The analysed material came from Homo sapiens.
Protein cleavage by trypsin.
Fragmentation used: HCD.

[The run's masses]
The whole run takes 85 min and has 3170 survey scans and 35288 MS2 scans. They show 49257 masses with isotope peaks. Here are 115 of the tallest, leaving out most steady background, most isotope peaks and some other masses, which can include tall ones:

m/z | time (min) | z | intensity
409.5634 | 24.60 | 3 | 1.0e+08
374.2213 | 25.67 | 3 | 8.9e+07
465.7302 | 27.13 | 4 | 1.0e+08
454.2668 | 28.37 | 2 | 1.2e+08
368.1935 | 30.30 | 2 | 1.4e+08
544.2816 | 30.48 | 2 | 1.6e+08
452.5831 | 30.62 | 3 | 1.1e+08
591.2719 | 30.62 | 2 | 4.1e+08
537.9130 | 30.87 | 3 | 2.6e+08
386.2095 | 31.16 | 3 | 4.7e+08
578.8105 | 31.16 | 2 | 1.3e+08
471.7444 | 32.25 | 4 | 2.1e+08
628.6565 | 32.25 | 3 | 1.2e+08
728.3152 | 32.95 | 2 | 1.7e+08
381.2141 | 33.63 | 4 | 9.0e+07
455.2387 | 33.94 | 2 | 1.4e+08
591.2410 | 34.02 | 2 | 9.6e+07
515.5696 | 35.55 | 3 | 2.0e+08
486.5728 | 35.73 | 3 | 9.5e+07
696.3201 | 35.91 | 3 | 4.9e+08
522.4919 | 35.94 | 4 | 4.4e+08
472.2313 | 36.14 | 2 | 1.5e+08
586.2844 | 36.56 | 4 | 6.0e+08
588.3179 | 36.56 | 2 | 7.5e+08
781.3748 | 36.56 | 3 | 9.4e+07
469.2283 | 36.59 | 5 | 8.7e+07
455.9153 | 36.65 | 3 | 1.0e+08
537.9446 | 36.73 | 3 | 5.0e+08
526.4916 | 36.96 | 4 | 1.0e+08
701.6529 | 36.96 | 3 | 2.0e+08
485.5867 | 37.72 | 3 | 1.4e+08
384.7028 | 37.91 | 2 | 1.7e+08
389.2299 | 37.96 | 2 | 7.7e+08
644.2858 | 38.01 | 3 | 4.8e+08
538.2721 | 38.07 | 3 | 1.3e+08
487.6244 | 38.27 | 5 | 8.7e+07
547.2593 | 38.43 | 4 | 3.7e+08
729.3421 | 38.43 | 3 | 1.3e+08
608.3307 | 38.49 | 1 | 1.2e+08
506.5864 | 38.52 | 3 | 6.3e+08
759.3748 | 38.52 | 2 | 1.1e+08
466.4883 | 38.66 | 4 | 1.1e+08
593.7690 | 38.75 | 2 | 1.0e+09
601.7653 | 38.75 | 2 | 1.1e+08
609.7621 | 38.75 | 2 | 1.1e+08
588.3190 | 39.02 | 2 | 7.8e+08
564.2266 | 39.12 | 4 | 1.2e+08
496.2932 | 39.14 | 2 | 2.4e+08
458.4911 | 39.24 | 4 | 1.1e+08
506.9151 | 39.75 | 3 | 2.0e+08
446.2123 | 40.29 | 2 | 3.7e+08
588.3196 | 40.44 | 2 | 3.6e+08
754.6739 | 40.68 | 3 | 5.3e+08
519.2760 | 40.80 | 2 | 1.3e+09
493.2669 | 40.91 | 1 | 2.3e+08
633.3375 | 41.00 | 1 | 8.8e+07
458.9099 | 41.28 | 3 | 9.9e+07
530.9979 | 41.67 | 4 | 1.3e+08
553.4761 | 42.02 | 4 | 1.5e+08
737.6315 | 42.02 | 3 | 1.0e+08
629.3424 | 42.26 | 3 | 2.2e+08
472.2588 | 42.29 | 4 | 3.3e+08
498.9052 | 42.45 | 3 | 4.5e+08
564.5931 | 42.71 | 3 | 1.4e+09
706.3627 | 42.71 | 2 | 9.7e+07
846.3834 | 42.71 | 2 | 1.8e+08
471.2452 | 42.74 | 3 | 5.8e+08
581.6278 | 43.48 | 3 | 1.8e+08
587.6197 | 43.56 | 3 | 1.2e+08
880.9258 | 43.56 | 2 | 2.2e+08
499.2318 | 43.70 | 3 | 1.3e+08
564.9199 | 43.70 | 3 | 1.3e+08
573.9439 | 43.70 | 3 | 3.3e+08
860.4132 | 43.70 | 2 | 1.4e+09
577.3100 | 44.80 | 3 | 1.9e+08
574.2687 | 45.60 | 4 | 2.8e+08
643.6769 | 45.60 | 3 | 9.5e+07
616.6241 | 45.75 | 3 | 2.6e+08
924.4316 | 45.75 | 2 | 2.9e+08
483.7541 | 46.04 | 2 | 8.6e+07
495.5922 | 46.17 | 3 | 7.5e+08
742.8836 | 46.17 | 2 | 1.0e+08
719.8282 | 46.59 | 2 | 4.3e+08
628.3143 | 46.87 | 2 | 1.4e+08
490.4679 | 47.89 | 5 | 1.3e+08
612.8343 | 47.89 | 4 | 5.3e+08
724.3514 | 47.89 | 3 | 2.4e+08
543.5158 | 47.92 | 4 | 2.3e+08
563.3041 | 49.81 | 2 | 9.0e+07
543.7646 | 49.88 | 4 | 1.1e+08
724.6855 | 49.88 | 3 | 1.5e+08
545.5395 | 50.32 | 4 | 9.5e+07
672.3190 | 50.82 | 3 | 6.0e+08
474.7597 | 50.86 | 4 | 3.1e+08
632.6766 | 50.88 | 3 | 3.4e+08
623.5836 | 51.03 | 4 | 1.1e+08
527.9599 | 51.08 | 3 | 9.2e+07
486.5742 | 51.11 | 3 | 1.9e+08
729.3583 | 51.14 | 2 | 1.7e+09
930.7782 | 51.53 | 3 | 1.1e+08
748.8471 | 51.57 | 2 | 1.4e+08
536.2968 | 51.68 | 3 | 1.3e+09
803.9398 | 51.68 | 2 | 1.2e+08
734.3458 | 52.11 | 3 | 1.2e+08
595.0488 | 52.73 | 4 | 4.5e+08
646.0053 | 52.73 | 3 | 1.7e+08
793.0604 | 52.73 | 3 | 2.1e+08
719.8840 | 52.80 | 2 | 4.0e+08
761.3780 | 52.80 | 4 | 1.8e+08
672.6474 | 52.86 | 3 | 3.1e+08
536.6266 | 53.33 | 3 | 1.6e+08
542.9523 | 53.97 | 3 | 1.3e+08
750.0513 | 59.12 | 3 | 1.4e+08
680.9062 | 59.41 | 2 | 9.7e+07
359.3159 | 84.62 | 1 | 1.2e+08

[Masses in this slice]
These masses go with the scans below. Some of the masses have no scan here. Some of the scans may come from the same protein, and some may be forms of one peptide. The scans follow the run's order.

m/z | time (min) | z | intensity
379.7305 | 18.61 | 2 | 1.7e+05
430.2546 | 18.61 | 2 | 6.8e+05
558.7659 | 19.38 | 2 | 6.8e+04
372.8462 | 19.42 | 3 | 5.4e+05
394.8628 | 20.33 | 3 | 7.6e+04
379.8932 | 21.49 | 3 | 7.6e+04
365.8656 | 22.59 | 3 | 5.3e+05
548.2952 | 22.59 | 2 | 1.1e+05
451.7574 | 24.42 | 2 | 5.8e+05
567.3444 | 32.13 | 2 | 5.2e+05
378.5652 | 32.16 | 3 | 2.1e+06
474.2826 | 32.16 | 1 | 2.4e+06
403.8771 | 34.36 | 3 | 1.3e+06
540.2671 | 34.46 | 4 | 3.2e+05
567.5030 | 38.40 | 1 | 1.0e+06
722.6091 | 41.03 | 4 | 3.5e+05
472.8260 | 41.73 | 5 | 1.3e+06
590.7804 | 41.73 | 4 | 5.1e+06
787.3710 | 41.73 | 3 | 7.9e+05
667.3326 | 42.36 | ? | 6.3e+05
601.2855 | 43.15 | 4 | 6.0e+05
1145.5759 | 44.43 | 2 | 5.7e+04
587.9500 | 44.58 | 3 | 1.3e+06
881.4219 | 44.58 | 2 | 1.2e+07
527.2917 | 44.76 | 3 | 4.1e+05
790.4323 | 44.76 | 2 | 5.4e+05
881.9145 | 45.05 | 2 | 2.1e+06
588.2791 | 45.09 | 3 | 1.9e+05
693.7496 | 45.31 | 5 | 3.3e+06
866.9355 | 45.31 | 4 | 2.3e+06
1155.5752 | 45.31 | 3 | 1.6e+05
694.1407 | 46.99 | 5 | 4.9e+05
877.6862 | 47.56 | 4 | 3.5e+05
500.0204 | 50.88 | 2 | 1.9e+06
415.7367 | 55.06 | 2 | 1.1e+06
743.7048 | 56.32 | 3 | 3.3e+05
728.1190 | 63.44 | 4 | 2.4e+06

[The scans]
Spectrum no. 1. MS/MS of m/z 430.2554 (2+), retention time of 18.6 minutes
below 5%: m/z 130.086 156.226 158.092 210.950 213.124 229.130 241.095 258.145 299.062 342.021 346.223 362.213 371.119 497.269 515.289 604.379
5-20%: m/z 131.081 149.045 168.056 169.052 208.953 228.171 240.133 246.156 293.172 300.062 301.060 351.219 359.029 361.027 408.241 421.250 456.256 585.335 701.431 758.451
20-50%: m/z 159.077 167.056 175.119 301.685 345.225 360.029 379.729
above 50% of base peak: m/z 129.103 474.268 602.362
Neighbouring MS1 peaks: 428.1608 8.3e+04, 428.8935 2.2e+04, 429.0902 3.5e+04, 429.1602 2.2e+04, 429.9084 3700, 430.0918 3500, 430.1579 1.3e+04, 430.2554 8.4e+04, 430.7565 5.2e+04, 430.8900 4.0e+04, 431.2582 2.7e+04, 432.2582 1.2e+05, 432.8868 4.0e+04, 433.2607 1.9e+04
Labelled peaks: 175.119 y1 | 246.156 y2 | 345.225 y3 | 474.268 y4 | 602.362 y5 | 301.685 y5 2+ | 701.431 y6 | 351.219 y6 2+ | 758.451 y7 | 379.729 y7 2+ | 159.077 b2 | 258.145 b3 | 158.092 y1-NH3 | 229.130 y2-NH3 | 456.256 y4-H2O | 585.335 y5-NH3 | 293.172 y5-NH3 2+ | 240.133 b3-H2O | 497.269 b5-H2O | 131.081 a2 | 421.250 parent-H2O 2+ | 228.171 internal VK
Likeliest peptide: TGVKEVAR [confident]
From: Lengsin (LGSN, Q5TDP6)

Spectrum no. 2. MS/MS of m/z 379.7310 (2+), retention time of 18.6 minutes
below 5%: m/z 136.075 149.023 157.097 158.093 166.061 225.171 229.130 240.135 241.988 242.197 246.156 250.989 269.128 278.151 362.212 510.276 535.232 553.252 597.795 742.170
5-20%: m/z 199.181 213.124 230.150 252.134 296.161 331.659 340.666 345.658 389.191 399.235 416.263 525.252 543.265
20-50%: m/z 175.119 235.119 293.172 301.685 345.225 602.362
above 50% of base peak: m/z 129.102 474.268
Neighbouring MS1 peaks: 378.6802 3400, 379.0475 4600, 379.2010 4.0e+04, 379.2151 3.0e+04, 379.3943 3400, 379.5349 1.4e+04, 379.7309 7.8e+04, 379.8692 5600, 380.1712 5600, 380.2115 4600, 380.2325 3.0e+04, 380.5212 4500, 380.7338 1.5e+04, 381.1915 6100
Against scan 1, the neutral mass is about 101.05 Da lighter. The two peak together, so the shorter may have broken off the longer in the ion source. Recurring here: that scan's y1, y2, y3, y4, y5 and y5 2+. Moved by the same mass: scan 1's b3 to 157.097 (b2 here).
Labelled peaks: 175.119 y1 | 246.156 y2 | 345.225 y3 | 474.268 y4 | 602.362 y5 | 301.685 y5 2+ | 157.097 b2 | 158.093 y1-NH3 | 229.130 y2-NH3 | 293.172 y5-NH3 2+ | 129.102 a2
Likeliest peptide: GVKEVAR [confident]
From: Lengsin (LGSN, Q5TDP6)

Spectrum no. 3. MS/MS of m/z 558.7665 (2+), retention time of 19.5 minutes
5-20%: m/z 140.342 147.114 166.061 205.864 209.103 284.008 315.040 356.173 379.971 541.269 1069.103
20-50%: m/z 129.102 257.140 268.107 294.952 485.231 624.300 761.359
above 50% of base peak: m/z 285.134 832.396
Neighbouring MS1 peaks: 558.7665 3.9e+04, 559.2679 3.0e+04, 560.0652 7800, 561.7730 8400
Labelled peaks: 147.114 y1 | 624.300 y5 | 761.359 y6 | 832.396 y7 | 485.231 y8 2+ | 285.134 b2 | 356.173 b3 | 129.102 y1-H2O | 257.140 a2 | 209.103 internal HA
Likeliest peptide: FHAHGYQEK [confident]
From: Beta-crystallin B2 (CRYBB2, P43320)

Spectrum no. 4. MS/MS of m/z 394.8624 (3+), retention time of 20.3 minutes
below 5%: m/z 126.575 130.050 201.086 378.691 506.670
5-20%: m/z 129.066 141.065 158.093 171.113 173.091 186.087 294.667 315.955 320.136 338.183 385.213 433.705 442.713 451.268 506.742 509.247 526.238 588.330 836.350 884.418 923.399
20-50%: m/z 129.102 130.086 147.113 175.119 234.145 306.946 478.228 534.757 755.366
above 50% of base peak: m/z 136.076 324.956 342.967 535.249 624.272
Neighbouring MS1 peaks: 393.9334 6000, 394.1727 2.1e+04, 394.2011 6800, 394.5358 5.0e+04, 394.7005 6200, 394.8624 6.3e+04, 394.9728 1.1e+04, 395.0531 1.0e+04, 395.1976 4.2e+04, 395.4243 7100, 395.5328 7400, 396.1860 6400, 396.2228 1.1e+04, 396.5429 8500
Labelled peaks: 147.113 y1 | 234.145 y2 | 755.366 y6 | 884.418 y7 | 442.713 y7 2+ | 478.228 y8 2+ | 506.742 y9 2+ | 535.249 y10 2+ | 171.113 b2 | 129.102 y1-H2O | 130.086 y1-NH3 | 433.705 y7-H2O 2+ | 526.238 y10-H2O 2+ | 129.066 internal GA | 173.091 internal AQ[+0.9840]-CO | 186.087 internal GGA | 201.086 internal AQ[+0.9840] | 136.076 imm(Y)
Likeliest peptide: IGGAQ[+0.9840]N[+0.9840]RSYSK [confident]
From: Macrophage migration inhibitory factor (MIF, P14174)

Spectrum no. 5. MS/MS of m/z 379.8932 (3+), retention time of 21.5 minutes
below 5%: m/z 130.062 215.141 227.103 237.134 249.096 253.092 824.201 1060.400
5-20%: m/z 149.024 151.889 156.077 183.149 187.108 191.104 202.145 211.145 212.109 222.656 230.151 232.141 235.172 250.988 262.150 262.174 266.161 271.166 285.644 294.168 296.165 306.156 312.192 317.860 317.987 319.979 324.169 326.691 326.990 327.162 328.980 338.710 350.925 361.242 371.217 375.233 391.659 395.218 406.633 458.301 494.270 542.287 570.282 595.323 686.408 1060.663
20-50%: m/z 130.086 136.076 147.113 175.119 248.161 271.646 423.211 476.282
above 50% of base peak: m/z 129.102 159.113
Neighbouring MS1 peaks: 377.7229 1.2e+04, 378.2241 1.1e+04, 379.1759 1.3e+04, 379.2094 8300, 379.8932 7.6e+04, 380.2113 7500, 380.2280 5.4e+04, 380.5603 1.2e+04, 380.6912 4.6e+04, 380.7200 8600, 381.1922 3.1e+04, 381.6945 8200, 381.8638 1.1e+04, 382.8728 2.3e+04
Labelled peaks: 147.113 y1 | 248.161 y2 | 361.242 y3 | 458.301 y4 | 294.168 y5 2+ | 686.408 y6 | 476.282 y8 2+ | 317.860 y8 3+ | 187.108 b2 | 324.169 b3 | 129.102 y1-H2O | 130.086 y1-NH3 | 230.151 y2-H2O | 306.156 b3-H2O | 159.113 a2 | 312.192 internal PIT | 494.270 internal HKVE
Likeliest peptide: SVHKVEPITK [confident]
From: Proteasome subunit alpha type-2 (PSMA2, P25787)

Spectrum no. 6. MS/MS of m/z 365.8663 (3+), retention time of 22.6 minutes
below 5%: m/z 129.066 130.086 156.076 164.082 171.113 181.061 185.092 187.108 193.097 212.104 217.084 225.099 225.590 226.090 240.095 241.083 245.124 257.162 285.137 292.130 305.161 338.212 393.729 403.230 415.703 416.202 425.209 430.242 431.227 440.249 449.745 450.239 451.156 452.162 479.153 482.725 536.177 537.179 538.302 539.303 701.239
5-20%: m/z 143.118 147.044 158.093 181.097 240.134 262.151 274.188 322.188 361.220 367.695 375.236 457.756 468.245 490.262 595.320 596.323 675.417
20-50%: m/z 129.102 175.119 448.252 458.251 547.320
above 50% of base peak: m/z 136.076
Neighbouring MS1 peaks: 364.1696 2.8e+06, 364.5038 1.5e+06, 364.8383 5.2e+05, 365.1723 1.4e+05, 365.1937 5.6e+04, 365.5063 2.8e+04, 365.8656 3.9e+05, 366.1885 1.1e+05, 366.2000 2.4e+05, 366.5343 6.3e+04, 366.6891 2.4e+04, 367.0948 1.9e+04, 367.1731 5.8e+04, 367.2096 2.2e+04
Labelled peaks: 175.119 y1 | 274.188 y2 | 361.220 y3 | 448.252 y4 | 547.320 y5 | 675.417 y6 | 338.212 y6 2+ | 292.130 b2 | 158.093 y1-NH3 | 257.162 y2-NH3 | 430.242 y4-H2O | 431.227 y4-NH3 | 393.729 y7-H2O 2+ | 457.756 y8-H2O 2+ | 458.251 y8-NH3 2+ | 187.108 internal VS | 136.076 imm(Y)
Likeliest peptide: YQEKVSSVR [confident]
From: Beta-crystallin B2 (CRYBB2, P43320)

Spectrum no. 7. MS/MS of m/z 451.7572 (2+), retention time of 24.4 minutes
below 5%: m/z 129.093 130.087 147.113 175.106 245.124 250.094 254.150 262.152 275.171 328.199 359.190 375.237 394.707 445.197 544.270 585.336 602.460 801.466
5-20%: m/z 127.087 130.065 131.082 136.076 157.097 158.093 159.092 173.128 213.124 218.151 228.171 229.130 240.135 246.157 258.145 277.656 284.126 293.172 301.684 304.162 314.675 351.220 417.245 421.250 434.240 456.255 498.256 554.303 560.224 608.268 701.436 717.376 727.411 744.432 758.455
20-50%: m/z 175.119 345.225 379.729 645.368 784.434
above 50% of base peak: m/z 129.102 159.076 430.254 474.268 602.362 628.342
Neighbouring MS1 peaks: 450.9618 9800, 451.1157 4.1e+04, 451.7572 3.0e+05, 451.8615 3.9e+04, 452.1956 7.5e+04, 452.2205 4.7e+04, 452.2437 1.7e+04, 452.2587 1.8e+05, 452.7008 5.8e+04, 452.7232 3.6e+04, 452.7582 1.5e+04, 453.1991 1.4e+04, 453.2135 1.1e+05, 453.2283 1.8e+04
Compared with scan 1, this peptide measures about 43.00 Da heavier. The peaks in common include scan 1's y3, y4, y5, y5 2+, y6, y6 2+, y7 and y7 2+.
Labelled peaks: 175.119 y1 | 246.157 y2 | 345.225 y3 | 474.268 y4 | 602.362 y5 | 301.684 y5 2+ | 701.436 y6 | 351.220 y6 2+ | 758.455 y7 | 379.729 y7 2+ | 158.093 y1-NH3 | 229.130 y2-NH3 | 328.199 y3-NH3 | 456.255 y4-H2O | 585.336 y5-NH3 | 293.172 y5-NH3 2+
Likeliest peptide: [+43.0058]-TGVKEVAR [leaning]; alternatively TGVK[+43.0058]EVAR [doubtful]
Same sequence; the site is what is uncertain.
From: Lengsin (LGSN, Q5TDP6)

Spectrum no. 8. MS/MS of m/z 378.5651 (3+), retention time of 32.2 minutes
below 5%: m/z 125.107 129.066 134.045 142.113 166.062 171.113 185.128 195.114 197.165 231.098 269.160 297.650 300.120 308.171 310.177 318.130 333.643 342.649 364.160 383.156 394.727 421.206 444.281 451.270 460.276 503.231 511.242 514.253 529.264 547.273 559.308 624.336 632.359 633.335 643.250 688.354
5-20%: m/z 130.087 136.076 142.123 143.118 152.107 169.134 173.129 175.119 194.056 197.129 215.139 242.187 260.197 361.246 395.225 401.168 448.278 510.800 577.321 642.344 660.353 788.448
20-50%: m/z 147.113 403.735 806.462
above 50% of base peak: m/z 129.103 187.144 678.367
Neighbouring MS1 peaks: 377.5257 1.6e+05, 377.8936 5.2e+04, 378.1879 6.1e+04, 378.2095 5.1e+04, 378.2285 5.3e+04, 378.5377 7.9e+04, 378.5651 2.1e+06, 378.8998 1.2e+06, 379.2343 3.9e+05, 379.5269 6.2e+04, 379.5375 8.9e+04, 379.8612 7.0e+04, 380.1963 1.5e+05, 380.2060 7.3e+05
Labelled peaks: 147.113 y1 | 260.197 y2 | 361.246 y3 | 448.278 y4 | 577.321 y5 | 678.367 y6 | 806.462 y7 | 403.735 y7 2+ | 460.276 y8 2+ | 510.800 y9 2+ | 215.139 b2 | 129.103 y1-H2O | 130.087 y1-NH3 | 242.187 y2-H2O | 559.308 y5-H2O | 660.353 y6-H2O | 788.448 y7-H2O | 394.727 y7-H2O 2+ | 395.225 y7-NH3 2+ | 451.270 y8-H2O 2+ | 197.129 b2-H2O | 187.144 a2 | 231.098 internal TE | 300.120 internal TES-H2O | 318.130 internal TES | 444.281 internal TIKT
Likeliest peptide: LTIKTESTLK [confident]
From: Fatty acid-binding protein 5 (FABP5, Q01469) (or a close relative)

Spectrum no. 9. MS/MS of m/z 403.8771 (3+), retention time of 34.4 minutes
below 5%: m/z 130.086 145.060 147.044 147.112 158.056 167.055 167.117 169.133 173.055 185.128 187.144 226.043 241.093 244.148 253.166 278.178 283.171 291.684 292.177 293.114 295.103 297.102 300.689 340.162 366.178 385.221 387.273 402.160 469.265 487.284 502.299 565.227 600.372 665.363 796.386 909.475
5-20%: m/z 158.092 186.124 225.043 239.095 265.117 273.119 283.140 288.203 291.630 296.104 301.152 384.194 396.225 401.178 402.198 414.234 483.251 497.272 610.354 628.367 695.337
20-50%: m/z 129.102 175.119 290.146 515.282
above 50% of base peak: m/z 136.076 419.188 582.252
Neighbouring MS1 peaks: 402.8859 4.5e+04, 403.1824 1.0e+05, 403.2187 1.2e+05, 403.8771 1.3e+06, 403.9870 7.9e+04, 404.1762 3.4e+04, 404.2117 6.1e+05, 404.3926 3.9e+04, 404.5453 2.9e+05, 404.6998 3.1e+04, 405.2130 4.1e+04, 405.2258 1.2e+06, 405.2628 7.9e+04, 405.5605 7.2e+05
Labelled peaks: 175.119 y1 | 290.146 y2 | 419.188 y3 | 582.252 y4 | 291.630 y4 2+ | 695.337 y5 | 402.198 b3 | 515.282 b4 | 628.367 b5 | 158.092 y1-NH3 | 273.119 y2-NH3 | 401.178 y3-H2O | 402.160 y3-NH3 | 565.227 y4-NH3 | 497.272 b4-H2O | 610.354 b5-H2O | 487.284 a4 | 600.372 a5 | 265.117 internal YE-CO | 293.114 internal YE | 136.076 imm(Y)
Likeliest peptide: QK[+58.0055]SILYEDR [tentative]; alternatively QK[+58.0055]SILYDER [doubtful]
The peaks leave doubt about the order of one residue pair.

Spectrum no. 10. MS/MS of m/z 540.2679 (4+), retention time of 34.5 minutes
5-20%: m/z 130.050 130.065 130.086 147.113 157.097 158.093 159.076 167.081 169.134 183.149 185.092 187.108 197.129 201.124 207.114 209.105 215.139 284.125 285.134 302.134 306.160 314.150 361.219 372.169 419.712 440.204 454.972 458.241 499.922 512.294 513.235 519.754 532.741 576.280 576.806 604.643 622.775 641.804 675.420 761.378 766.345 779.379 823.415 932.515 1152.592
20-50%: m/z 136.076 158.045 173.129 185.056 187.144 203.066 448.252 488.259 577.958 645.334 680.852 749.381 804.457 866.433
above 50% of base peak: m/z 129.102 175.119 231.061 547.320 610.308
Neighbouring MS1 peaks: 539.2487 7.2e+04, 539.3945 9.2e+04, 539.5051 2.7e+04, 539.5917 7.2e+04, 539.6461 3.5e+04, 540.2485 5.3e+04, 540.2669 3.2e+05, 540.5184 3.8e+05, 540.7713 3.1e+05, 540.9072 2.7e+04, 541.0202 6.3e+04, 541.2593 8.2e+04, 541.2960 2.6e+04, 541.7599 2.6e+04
Against scan 6, the neutral mass is about 1062.47 Da heavier. Recurring here: scan 6's y1, y3, y4, y5 and y6.
Labelled peaks: 175.119 y1 | 361.219 y3 | 448.252 y4 | 547.320 y5 | 675.420 y6 | 804.457 y7 | 932.515 y8 | 1152.592 y10 | 576.806 y10 2+ | 645.334 y11 2+ | 680.852 y12 2+ | 749.381 y13 2+ | 499.922 y13 3+ | 866.433 y15 2+ | 577.958 y15 3+ | 610.308 y16 3+ | 231.061 b2 | 158.093 y1-NH3 | 203.066 a2 | 302.134 a3 | 157.097 internal PS-CO | 167.081 internal PS-H2O | 169.134 internal VP-CO | 185.092 internal PS | 187.108 internal VS | 197.129 internal VP | 209.105 internal HA | 285.134 internal FH | 372.169 internal SFH | 136.076 imm(Y)
Likeliest peptide: DDVPSFHAHGYQEKVSSVR [confident]
From: Beta-crystallin B2 (CRYBB2, P43320)

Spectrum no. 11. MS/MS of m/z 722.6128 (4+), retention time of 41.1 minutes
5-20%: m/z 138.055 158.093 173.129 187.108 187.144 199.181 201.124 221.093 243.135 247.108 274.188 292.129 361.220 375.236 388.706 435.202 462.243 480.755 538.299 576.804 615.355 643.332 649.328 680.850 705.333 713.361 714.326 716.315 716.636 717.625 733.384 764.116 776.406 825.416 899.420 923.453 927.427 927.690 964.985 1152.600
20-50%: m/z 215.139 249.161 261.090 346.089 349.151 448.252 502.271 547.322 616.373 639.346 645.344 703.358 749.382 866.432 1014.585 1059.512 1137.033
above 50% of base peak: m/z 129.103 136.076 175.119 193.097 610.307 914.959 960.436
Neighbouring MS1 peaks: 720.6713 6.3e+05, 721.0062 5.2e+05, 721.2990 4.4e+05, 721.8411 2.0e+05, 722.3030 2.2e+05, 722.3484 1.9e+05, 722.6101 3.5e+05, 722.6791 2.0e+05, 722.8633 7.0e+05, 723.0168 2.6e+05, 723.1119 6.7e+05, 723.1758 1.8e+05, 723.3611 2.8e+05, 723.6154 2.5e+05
Relative to scan 10, the neutral mass is about 729.38 Da heavier. The peaks in common include scan 10's y4, y5, y10, y10 2+, y12 2+, y13 2+, y15 2+ and y16 3+. Moved by the same mass: that scan's b2 to 960.436 (b8 here).
Labelled peaks: 175.119 y1 | 274.188 y2 | 361.220 y3 | 448.252 y4 | 547.322 y5 | 1152.600 y10 | 576.804 y10 2+ | 680.850 y12 2+ | 749.382 y13 2+ | 866.432 y15 2+ | 914.959 y16 2+ | 610.307 y16 3+ | 643.332 y17 3+ | 1137.033 y20 2+ | 502.271 b4 | 615.355 b5 | 960.436 b8 | 1059.512 b9 | 158.093 y1-NH3 | 713.361 b6-NH3 | 187.108 internal VS | 193.097 internal GY-CO | 215.139 internal EI-CO | 221.093 internal GY | 243.135 internal EI | 261.090 internal ME | 292.129 internal YQ | 346.089 internal DDD | 349.151 internal GYQ | 136.076 imm(Y)
Likeliest peptide: KMEIIDDDVPSFHAHGYQEKVSSVR [confident]
From: Beta-crystallin B2 (CRYBB2, P43320)

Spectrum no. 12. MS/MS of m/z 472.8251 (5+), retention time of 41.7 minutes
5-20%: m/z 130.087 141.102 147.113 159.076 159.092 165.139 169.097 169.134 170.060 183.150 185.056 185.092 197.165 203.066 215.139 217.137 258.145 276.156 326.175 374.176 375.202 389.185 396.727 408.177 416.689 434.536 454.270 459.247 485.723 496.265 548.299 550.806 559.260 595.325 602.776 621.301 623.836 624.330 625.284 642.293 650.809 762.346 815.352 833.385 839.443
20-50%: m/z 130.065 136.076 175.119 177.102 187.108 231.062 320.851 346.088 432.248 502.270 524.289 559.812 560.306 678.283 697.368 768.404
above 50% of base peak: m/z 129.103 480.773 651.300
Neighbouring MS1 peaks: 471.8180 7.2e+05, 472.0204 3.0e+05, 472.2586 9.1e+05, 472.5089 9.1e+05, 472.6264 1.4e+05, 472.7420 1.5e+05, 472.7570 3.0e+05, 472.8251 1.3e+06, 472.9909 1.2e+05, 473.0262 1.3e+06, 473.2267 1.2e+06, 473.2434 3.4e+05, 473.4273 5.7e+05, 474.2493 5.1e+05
Compared with scan 11, this peptide measures about 527.33 Da lighter. Recurring here: that scan's b4. Moved by the same mass, divided by the ion's charge: scan 11's y13 2+ to 485.723 (y8 2+ here), y15 2+ to 602.776 (y10 2+ here), y16 2+ to 651.300 (y11 2+ here), y16 3+ to 434.536 (y11 3+ here).
Labelled peaks: 147.113 y1 | 276.156 y2 | 625.284 y5 | 762.346 y6 | 833.385 y7 | 485.723 y8 2+ | 559.260 y9 2+ | 602.776 y10 2+ | 651.300 y11 2+ | 434.536 y11 3+ | 389.185 b3 | 502.270 b4 | 129.103 y1-H2O | 130.087 y1-NH3 | 258.145 y2-H2O | 642.293 y11-H2O 2+ | 346.088 internal DDD | 374.176 internal MEI | 136.076 imm(Y)
Likeliest peptide: KMEIIDDDVPSFHAHGYQ[+0.9840]EK [fairly confident]
From: Beta-crystallin B2 (CRYBB2, P43320)

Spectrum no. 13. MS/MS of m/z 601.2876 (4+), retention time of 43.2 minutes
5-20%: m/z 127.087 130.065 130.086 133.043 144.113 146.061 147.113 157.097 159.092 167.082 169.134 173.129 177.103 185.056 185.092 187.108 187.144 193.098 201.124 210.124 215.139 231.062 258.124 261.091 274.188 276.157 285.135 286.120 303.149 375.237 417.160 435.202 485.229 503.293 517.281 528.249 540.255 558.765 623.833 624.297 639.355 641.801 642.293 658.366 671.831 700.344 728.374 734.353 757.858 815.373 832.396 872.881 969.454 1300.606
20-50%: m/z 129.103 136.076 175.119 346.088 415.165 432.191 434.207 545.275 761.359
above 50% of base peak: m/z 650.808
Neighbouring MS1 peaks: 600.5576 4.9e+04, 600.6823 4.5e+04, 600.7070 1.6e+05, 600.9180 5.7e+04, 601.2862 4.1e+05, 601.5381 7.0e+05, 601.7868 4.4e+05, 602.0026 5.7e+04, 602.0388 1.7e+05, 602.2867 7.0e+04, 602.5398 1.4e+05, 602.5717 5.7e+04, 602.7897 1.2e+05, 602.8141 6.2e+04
Compared with scan 3, the neutral mass is about 1285.60 Da heavier. The peaks in common include that scan's y1, y5, y6, y7 and y8 2+.
Labelled peaks: 147.113 y1 | 276.157 y2 | 624.297 y5 | 761.359 y6 | 832.396 y7 | 969.454 y8 | 485.229 y8 2+ | 558.765 y9 2+ | 1300.606 y11 | 650.808 y11 2+ | 434.207 y11 3+ | 700.344 y12 2+ | 757.858 y13 2+ | 815.373 y14 2+ | 872.881 y15 2+ | 303.149 b2 | 432.191 b3 | 545.275 b4 | 658.366 b5 | 129.103 y1-H2O | 130.086 y1-NH3 | 641.801 y11-H2O 2+ | 642.293 y11-NH3 2+ | 285.135 b2-H2O | 286.120 b2-NH3 | 415.165 b3-NH3 | 528.249 b4-NH3 | 144.113 a1 | 517.281 a4 | 157.097 internal PS-CO | 167.082 internal PS-H2O | 185.092 internal PS | 231.062 internal DD | 261.091 internal ME | 346.088 internal DDD | 540.255 internal PSFHA | 136.076 imm(Y)
Likeliest peptide: K[+43.0058]MEIIDDDVPSFHAHGYQEK [leaning]; alternatively [+43.0058]-KMEIIDDDVPSFHAHGYQEK [doubtful]
Same sequence; the site is what is uncertain.
From: Beta-crystallin B2 (CRYBB2, P43320)

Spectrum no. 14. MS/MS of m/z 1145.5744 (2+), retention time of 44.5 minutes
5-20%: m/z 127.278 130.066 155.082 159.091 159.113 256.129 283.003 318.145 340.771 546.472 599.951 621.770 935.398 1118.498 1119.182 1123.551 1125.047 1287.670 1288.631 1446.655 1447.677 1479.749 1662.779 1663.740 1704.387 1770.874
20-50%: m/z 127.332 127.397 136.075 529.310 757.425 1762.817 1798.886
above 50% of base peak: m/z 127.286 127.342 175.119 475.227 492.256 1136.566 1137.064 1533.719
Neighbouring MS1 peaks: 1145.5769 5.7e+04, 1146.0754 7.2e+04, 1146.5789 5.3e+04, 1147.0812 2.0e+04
Labelled peaks: 175.119 y1 | 492.256 y4 | 1288.631 y10 | 1446.655 y12 | 1533.719 y13 | 1662.779 y14 | 529.310 b5 | 757.425 b7 | 1287.670 b12 | 1798.886 b16 | 475.227 y4-NH3 | 256.129 b3-H2O | 159.113 a2 | 1136.566 parent-H2O 2+ | 1137.064 parent-NH3 2+ | 155.082 internal PG | 318.145 internal YPG | 136.075 imm(Y) | 159.091 imm(W)
Likeliest peptide: VSSVRVQ[+0.9840]SGTWVGYQYPGYR [fairly confident]
From: Beta-crystallin B2 (CRYBB2, P43320)

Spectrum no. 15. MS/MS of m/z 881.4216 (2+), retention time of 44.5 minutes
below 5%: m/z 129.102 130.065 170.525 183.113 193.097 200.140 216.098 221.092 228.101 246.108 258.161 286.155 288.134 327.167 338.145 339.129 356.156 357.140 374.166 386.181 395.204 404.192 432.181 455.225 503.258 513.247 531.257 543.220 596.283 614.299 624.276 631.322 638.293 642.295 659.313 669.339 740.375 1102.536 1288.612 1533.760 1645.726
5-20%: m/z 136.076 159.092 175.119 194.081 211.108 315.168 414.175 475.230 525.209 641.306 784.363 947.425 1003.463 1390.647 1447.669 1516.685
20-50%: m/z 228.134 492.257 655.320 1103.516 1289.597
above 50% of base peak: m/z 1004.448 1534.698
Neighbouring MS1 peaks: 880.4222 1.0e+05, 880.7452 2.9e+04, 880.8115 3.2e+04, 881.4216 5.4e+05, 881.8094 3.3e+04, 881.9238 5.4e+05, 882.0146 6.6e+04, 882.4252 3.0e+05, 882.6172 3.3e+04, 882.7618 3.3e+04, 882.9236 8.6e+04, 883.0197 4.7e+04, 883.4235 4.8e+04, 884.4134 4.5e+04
Labelled peaks: 175.119 y1 | 395.204 y3 | 492.257 y4 | 655.320 y5 | 784.363 y6 | 947.425 y7 | 1004.448 y8 | 1103.516 y9 | 1289.597 y10 | 1390.647 y11 | 1447.669 y12 | 1534.698 y13 | 228.134 b2 | 315.168 b3 | 659.313 b6 | 475.230 y4-NH3 | 638.293 y5-NH3 | 1516.685 y13-H2O | 1645.726 y14-NH3 | 211.108 b2-NH3 | 455.225 b5-H2O | 641.306 b6-H2O | 642.295 b6-NH3 | 740.375 b7-H2O | 200.140 a2 | 631.322 a6 | 193.097 internal GY-CO | 216.098 internal QS | 221.092 internal GY | 246.108 internal SGT | 258.161 internal WV-CO | 286.155 internal WV | 288.134 internal TW | 374.166 internal QSGT | 136.076 imm(Y) | 159.092 imm(W)
Likeliest peptide: VQSGTWVGYQ[+0.9840]YPGYR [confident]
From: Beta-crystallin B2 (CRYBB2, P43320)

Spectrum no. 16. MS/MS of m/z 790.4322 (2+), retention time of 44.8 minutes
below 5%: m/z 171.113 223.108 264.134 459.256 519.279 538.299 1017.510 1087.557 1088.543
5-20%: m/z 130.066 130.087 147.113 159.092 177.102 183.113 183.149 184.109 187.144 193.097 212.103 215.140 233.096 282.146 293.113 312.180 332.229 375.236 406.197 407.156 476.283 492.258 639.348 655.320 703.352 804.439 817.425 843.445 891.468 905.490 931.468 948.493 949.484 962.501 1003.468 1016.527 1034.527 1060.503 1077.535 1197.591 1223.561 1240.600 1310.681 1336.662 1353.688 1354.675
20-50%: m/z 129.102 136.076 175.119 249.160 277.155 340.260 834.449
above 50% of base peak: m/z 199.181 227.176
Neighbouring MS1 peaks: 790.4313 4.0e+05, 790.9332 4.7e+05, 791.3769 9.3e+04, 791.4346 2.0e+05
Labelled peaks: 147.113 y1 | 375.236 y3 | 476.283 y4 | 834.449 y7 | 948.493 y8 | 1077.535 y9 | 1240.600 y10 | 1353.688 y11 | 227.176 b2 | 340.260 b3 | 129.102 y1-H2O | 130.087 y1-NH3 | 459.256 y4-NH3 | 817.425 y7-NH3 | 931.468 y8-NH3 | 1060.503 y9-NH3 | 1336.662 y11-NH3 | 1087.557 b9-NH3 | 199.181 a2 | 184.109 internal NP-CO | 212.103 internal NP | 249.160 internal LY-CO | 277.155 internal LY | 293.113 internal YE | 406.197 internal LYE | 407.156 internal YEN | 519.279 internal ILYE | 136.076 imm(Y)
Likeliest peptide: IILYENPNFTGK[+43.0058]K [fairly confident]
From: Beta-crystallin B2 (CRYBB2, P43320)

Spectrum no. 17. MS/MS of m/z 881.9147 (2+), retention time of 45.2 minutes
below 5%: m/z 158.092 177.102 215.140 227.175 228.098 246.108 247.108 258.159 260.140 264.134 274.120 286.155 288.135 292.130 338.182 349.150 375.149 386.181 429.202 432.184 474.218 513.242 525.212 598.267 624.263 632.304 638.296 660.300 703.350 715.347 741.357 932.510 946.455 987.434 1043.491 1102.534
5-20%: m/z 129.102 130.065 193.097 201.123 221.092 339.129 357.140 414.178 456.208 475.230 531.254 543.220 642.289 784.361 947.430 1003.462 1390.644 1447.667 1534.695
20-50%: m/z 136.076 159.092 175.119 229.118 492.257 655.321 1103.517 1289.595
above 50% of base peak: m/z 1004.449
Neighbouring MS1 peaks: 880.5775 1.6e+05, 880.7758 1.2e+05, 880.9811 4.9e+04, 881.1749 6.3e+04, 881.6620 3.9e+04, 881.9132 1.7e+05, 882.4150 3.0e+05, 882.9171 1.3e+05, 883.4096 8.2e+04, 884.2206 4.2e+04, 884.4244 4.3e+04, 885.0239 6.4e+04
Against scan 15, the neutral mass is about 0.99 Da heavier. Recurring here: scan 15's y6, y7, y8, y9, y10, y11, y12 and y13. Moved by the same mass: scan 15's b2 to 229.118, b6 to 660.300.
Labelled peaks: 175.119 y1 | 338.182 y2 | 492.257 y4 | 655.321 y5 | 784.361 y6 | 947.430 y7 | 1004.449 y8 | 1103.517 y9 | 1289.595 y10 | 1390.644 y11 | 1447.667 y12 | 1534.695 y13 | 229.118 b2 | 474.218 b5 | 660.300 b6 | 158.092 y1-NH3 | 475.230 y4-NH3 | 638.296 y5-NH3 | 456.208 b5-H2O | 642.289 b6-H2O | 741.357 b7-H2O | 201.123 a2 | 632.304 a6 | 193.097 internal GY-CO | 221.092 internal GY | 228.098 internal SGT-H2O | 246.108 internal SGT | 258.159 internal WV-CO | 260.140 internal TW-CO | 286.155 internal WV | 288.135 internal TW | 375.149 internal Q[+0.9840]SGT | 136.076 imm(Y) | 159.092 imm(W)
Likeliest peptide: VQ[+0.9840]SGTWVGYQ[+0.9840]YPGYR [confident]
From: Beta-crystallin B2 (CRYBB2, P43320)

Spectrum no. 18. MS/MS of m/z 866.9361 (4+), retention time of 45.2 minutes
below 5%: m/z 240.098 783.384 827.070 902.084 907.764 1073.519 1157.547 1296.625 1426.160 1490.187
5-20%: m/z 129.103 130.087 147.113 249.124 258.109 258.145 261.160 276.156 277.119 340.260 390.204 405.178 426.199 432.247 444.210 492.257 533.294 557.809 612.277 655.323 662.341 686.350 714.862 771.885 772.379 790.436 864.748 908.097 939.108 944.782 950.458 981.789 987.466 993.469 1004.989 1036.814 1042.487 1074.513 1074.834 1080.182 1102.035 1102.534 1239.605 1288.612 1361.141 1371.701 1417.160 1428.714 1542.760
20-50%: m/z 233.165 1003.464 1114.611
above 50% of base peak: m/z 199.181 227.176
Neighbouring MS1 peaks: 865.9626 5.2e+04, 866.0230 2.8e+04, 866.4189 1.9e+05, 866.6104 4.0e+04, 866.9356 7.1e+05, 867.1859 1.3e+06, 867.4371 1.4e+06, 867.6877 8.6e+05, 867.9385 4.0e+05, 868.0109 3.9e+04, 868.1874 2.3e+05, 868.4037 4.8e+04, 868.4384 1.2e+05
Labelled peaks: 147.113 y1 | 276.156 y2 | 432.247 y4 | 533.294 y5 | 662.341 y6 | 790.436 y7 | 1114.611 y10 | 557.809 y10 2+ | 1371.701 y12 | 686.350 y12 2+ | 1428.714 y13 | 714.862 y13 2+ | 1542.760 y14 | 771.885 y14 2+ | 1004.989 y18 2+ | 1073.519 y19 2+ | 1102.035 y20 2+ | 1239.605 y22 2+ | 1296.625 y23 2+ | 864.748 y23 3+ | 1361.141 y24 2+ | 907.764 y24 3+ | 950.458 y25 3+ | 993.469 y26 3+ | 1042.487 y27 3+ | 1080.182 y28 3+ | 227.176 b2 | 340.260 b3 | 772.379 b13 2+ | 129.103 y1-H2O | 130.087 y1-NH3 | 258.145 y2-H2O | 1157.547 y21-NH3 2+ | 199.181 a2 | 233.165 internal IF-CO | 240.098 internal EQ-H2O | 249.124 internal FE-CO | 258.109 internal EQ | 261.160 internal IF | 277.119 internal FE | 390.204 internal IFE | 405.178 internal FEQ | 908.097 y24 3+ isotope | 1102.534 y20 2+ isotope
Likeliest peptide: IIIFEQENFQGHSHELNGPC[+57.0215]PNLKETGVEK [confident]
From: Beta-crystallin B2 (CRYBB2, P43320)

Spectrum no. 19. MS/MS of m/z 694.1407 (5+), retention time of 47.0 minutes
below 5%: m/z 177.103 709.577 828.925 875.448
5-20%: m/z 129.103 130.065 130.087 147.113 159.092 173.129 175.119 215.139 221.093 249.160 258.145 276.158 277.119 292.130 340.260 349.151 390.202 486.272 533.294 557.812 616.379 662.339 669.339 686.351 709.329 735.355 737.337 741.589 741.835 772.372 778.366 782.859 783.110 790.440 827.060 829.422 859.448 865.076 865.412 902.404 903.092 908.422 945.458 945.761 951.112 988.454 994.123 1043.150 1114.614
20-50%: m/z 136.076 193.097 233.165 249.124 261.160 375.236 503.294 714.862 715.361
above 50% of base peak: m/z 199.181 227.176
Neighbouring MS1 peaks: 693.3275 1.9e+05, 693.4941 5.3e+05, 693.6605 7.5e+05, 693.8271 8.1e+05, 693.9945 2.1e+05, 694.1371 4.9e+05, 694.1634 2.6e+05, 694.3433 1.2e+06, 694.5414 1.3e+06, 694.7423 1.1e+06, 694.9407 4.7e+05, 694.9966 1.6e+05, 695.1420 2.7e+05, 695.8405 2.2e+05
Labelled peaks: 147.113 y1 | 276.158 y2 | 533.294 y5 | 662.339 y6 | 790.440 y7 | 1114.614 y10 | 557.812 y10 2+ | 686.351 y12 2+ | 714.862 y13 2+ | 772.372 y14 2+ | 828.925 y15 2+ | 735.355 y20 3+ | 827.060 y22 3+ | 865.412 y23 3+ | 908.422 y24 3+ | 951.112 y25 3+ | 994.123 y26 3+ | 1043.150 y27 3+ | 227.176 b2 | 340.260 b3 | 616.379 b5 | 129.103 y1-H2O | 130.087 y1-NH3 | 258.145 y2-H2O | 199.181 a2 | 233.165 internal IF-CO | 249.124 internal FE-CO | 261.160 internal IF | 277.119 internal FE | 390.202 internal IFE | 715.361 y13 2+ isotope | 829.422 y15 2+ isotope
Likeliest peptide: IIIFEQEN[+0.9840]FQGHSHELN[+0.9840]GPC[+57.0215]PNLKETGVEK [doubtful]; alternatively IIIFEQENFQ[+0.9840]GHSHELN[+0.9840]GPC[+57.0215]PNLKETGVEK [doubtful]; alternatively IIIFEQ[+0.9840]ENFQGHSHELN[+0.9840]GPC[+57.0215]PNLKETGVEK [doubtful]; alternatively IIIFEQENFQGHSHELN[+0.9840]GPC[+57.0215]PNLKETGVEK at M+1 [doubtful]
From: Beta-crystallin B2 (CRYBB2, P43320)

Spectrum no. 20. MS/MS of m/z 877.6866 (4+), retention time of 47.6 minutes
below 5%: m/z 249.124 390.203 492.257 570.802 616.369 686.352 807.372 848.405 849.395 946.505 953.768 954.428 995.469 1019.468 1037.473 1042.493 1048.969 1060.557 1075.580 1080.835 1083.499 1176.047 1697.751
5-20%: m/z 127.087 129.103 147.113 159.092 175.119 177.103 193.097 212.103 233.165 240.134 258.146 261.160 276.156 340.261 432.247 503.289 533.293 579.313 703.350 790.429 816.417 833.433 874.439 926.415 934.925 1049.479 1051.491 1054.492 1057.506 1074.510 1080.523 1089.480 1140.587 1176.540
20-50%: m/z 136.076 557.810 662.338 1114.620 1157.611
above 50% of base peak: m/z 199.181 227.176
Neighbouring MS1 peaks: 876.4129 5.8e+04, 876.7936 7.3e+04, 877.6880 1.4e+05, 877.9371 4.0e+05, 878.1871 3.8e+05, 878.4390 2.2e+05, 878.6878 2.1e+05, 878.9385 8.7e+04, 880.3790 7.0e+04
Labelled peaks: 147.113 y1 | 276.156 y2 | 432.247 y4 | 533.293 y5 | 662.338 y6 | 833.433 y7 | 946.505 y8 | 1060.557 y9 | 1157.611 y10 | 579.313 y10 2+ | 227.176 b2 | 340.261 b3 | 616.369 b5 | 1176.047 b20 2+ | 129.103 y1-H2O | 258.146 y2-H2O | 816.417 y7-NH3 | 1140.587 y10-NH3 | 570.802 y10-NH3 2+ | 199.181 a2 | 212.103 internal PN | 233.165 internal IF-CO | 261.160 internal IF | 390.203 internal IFE | 503.289 internal IIFE | 1176.540 b20 2+ isotope
Likeliest peptide: IIIFEQENFQGHSHELNGPC[+57.0215]PNLK[+43.0058]ETGVEK [tentative]
From: Beta-crystallin B2 (CRYBB2, P43320), if the peptide is right

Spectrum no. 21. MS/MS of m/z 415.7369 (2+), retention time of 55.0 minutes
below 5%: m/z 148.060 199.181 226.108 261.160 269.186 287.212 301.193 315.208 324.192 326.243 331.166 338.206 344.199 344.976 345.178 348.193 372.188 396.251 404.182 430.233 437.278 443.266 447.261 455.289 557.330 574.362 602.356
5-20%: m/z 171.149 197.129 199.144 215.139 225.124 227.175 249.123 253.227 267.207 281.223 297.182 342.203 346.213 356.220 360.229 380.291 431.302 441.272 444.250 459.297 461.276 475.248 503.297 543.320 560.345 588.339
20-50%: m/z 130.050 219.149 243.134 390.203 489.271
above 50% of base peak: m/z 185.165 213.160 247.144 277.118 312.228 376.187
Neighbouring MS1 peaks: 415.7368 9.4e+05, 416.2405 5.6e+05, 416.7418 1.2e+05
Labelled peaks: -
Likeliest peptide: no confident match

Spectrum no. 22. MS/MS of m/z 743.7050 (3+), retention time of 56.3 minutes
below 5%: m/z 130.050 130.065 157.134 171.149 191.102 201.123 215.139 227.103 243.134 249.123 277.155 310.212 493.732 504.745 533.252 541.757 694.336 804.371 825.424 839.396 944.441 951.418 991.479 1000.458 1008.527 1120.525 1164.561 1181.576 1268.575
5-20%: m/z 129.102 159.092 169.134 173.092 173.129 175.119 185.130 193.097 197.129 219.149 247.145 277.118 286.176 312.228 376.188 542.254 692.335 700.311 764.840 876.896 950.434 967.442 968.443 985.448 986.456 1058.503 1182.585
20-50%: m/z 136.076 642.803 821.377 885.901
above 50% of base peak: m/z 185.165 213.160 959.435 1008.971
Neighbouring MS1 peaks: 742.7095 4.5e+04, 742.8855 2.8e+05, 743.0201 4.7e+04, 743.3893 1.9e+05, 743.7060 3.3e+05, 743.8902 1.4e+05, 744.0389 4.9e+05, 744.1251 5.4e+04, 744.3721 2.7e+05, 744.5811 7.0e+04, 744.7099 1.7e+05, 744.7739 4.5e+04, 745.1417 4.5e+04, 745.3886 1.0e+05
Labelled peaks: -
Likeliest peptide: no confident match

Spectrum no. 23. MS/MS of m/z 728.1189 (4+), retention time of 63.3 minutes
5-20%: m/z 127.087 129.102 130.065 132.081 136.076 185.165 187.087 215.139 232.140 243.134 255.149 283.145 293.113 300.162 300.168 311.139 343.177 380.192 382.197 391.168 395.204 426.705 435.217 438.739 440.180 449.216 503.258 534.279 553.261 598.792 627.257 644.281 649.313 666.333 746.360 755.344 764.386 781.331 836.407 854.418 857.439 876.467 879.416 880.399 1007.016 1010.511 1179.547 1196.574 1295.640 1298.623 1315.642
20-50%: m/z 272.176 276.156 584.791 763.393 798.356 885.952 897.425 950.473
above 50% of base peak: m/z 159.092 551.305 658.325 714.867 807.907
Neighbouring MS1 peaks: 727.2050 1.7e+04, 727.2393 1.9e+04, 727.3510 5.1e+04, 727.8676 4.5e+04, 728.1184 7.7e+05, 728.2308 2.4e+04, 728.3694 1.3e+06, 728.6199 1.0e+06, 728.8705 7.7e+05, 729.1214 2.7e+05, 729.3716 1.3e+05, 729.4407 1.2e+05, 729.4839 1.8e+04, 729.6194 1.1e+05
Labelled peaks: -
Likeliest peptide: no confident match

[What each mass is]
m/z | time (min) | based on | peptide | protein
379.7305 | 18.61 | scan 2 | GVKEVAR | LGSN
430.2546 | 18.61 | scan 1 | TGVKEVAR | LGSN
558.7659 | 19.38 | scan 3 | FHAHGYQEK | CRYBB2
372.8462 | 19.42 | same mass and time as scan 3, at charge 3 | FHAHGYQEK | CRYBB2
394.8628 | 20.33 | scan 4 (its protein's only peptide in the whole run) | IGGAQ[+0.9840]N[+0.9840]RSYSK | MIF (rests on one peptide)
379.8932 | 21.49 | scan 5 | SVHKVEPITK | PSMA2
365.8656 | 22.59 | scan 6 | YQEKVSSVR | CRYBB2
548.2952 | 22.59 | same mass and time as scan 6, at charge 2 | YQEKVSSVR | CRYBB2
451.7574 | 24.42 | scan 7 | [+43.0058]-TGVKEVAR (site uncertain) | LGSN
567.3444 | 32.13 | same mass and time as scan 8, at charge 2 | LTIKTESTLK | FABP5 (or a close relative)
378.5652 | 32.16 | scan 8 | LTIKTESTLK | FABP5 (or a close relative)
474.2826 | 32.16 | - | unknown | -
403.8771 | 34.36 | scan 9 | QK[+58.0055]SILYEDR (only a guess) | -
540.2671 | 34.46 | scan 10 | DDVPSFHAHGYQEKVSSVR | CRYBB2
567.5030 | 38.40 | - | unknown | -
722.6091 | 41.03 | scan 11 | KMEIIDDDVPSFHAHGYQEKVSSVR | CRYBB2
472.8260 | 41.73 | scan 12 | KMEIIDDDVPSFHAHGYQ[+0.9840]EK | CRYBB2
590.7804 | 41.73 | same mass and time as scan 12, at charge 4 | KMEIIDDDVPSFHAHGYQ[+0.9840]EK | CRYBB2
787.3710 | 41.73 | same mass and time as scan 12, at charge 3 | KMEIIDDDVPSFHAHGYQ[+0.9840]EK | CRYBB2
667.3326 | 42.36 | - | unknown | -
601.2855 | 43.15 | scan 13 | K[+43.0058]MEIIDDDVPSFHAHGYQEK (site uncertain) | CRYBB2
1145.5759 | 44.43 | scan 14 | VSSVRVQ[+0.9840]SGTWVGYQYPGYR | CRYBB2
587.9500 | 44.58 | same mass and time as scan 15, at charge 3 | VQSGTWVGYQ[+0.9840]YPGYR | CRYBB2
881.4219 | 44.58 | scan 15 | VQSGTWVGYQ[+0.9840]YPGYR | CRYBB2
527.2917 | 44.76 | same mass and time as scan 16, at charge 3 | IILYENPNFTGK[+43.0058]K | CRYBB2
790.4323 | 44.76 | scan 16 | IILYENPNFTGK[+43.0058]K | CRYBB2
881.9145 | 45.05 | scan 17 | VQ[+0.9840]SGTWVGYQ[+0.9840]YPGYR | CRYBB2
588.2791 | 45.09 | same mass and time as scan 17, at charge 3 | VQ[+0.9840]SGTWVGYQ[+0.9840]YPGYR | CRYBB2
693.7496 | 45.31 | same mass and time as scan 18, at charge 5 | IIIFEQENFQGHSHELNGPC[+57.0215]PNLKETGVEK | CRYBB2
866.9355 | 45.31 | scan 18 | IIIFEQENFQGHSHELNGPC[+57.0215]PNLKETGVEK | CRYBB2
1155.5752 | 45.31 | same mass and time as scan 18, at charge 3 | IIIFEQENFQGHSHELNGPC[+57.0215]PNLKETGVEK | CRYBB2
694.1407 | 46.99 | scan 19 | IIIFEQEN[+0.9840]FQGHSHELN[+0.9840]GPC[+57.0215]PNLKETGVEK (modification uncertain) | CRYBB2
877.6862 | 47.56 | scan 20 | IIIFEQENFQGHSHELNGPC[+57.0215]PNLK[+43.0058]ETGVEK (only a guess) | CRYBB2, if the peptide is right
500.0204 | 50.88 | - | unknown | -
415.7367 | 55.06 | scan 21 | unknown | -
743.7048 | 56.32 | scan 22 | unknown | -
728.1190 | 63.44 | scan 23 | unknown | -

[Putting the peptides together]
- Scans 1, 2 and 7: 2 peptides of Lengsin (LGSN, Q5TDP6). These scans cover residues 287-294 of its 509 residues.
- Scans 3, 6, 10, 11, 12, 13, 14, 15, 16, 17, 18 and 19: 9 peptides of Beta-crystallin B2 (CRYBB2, P43320). These scans cover residues 19-48 and 109-160 of its 205 residues. Scan 20 may belong here too.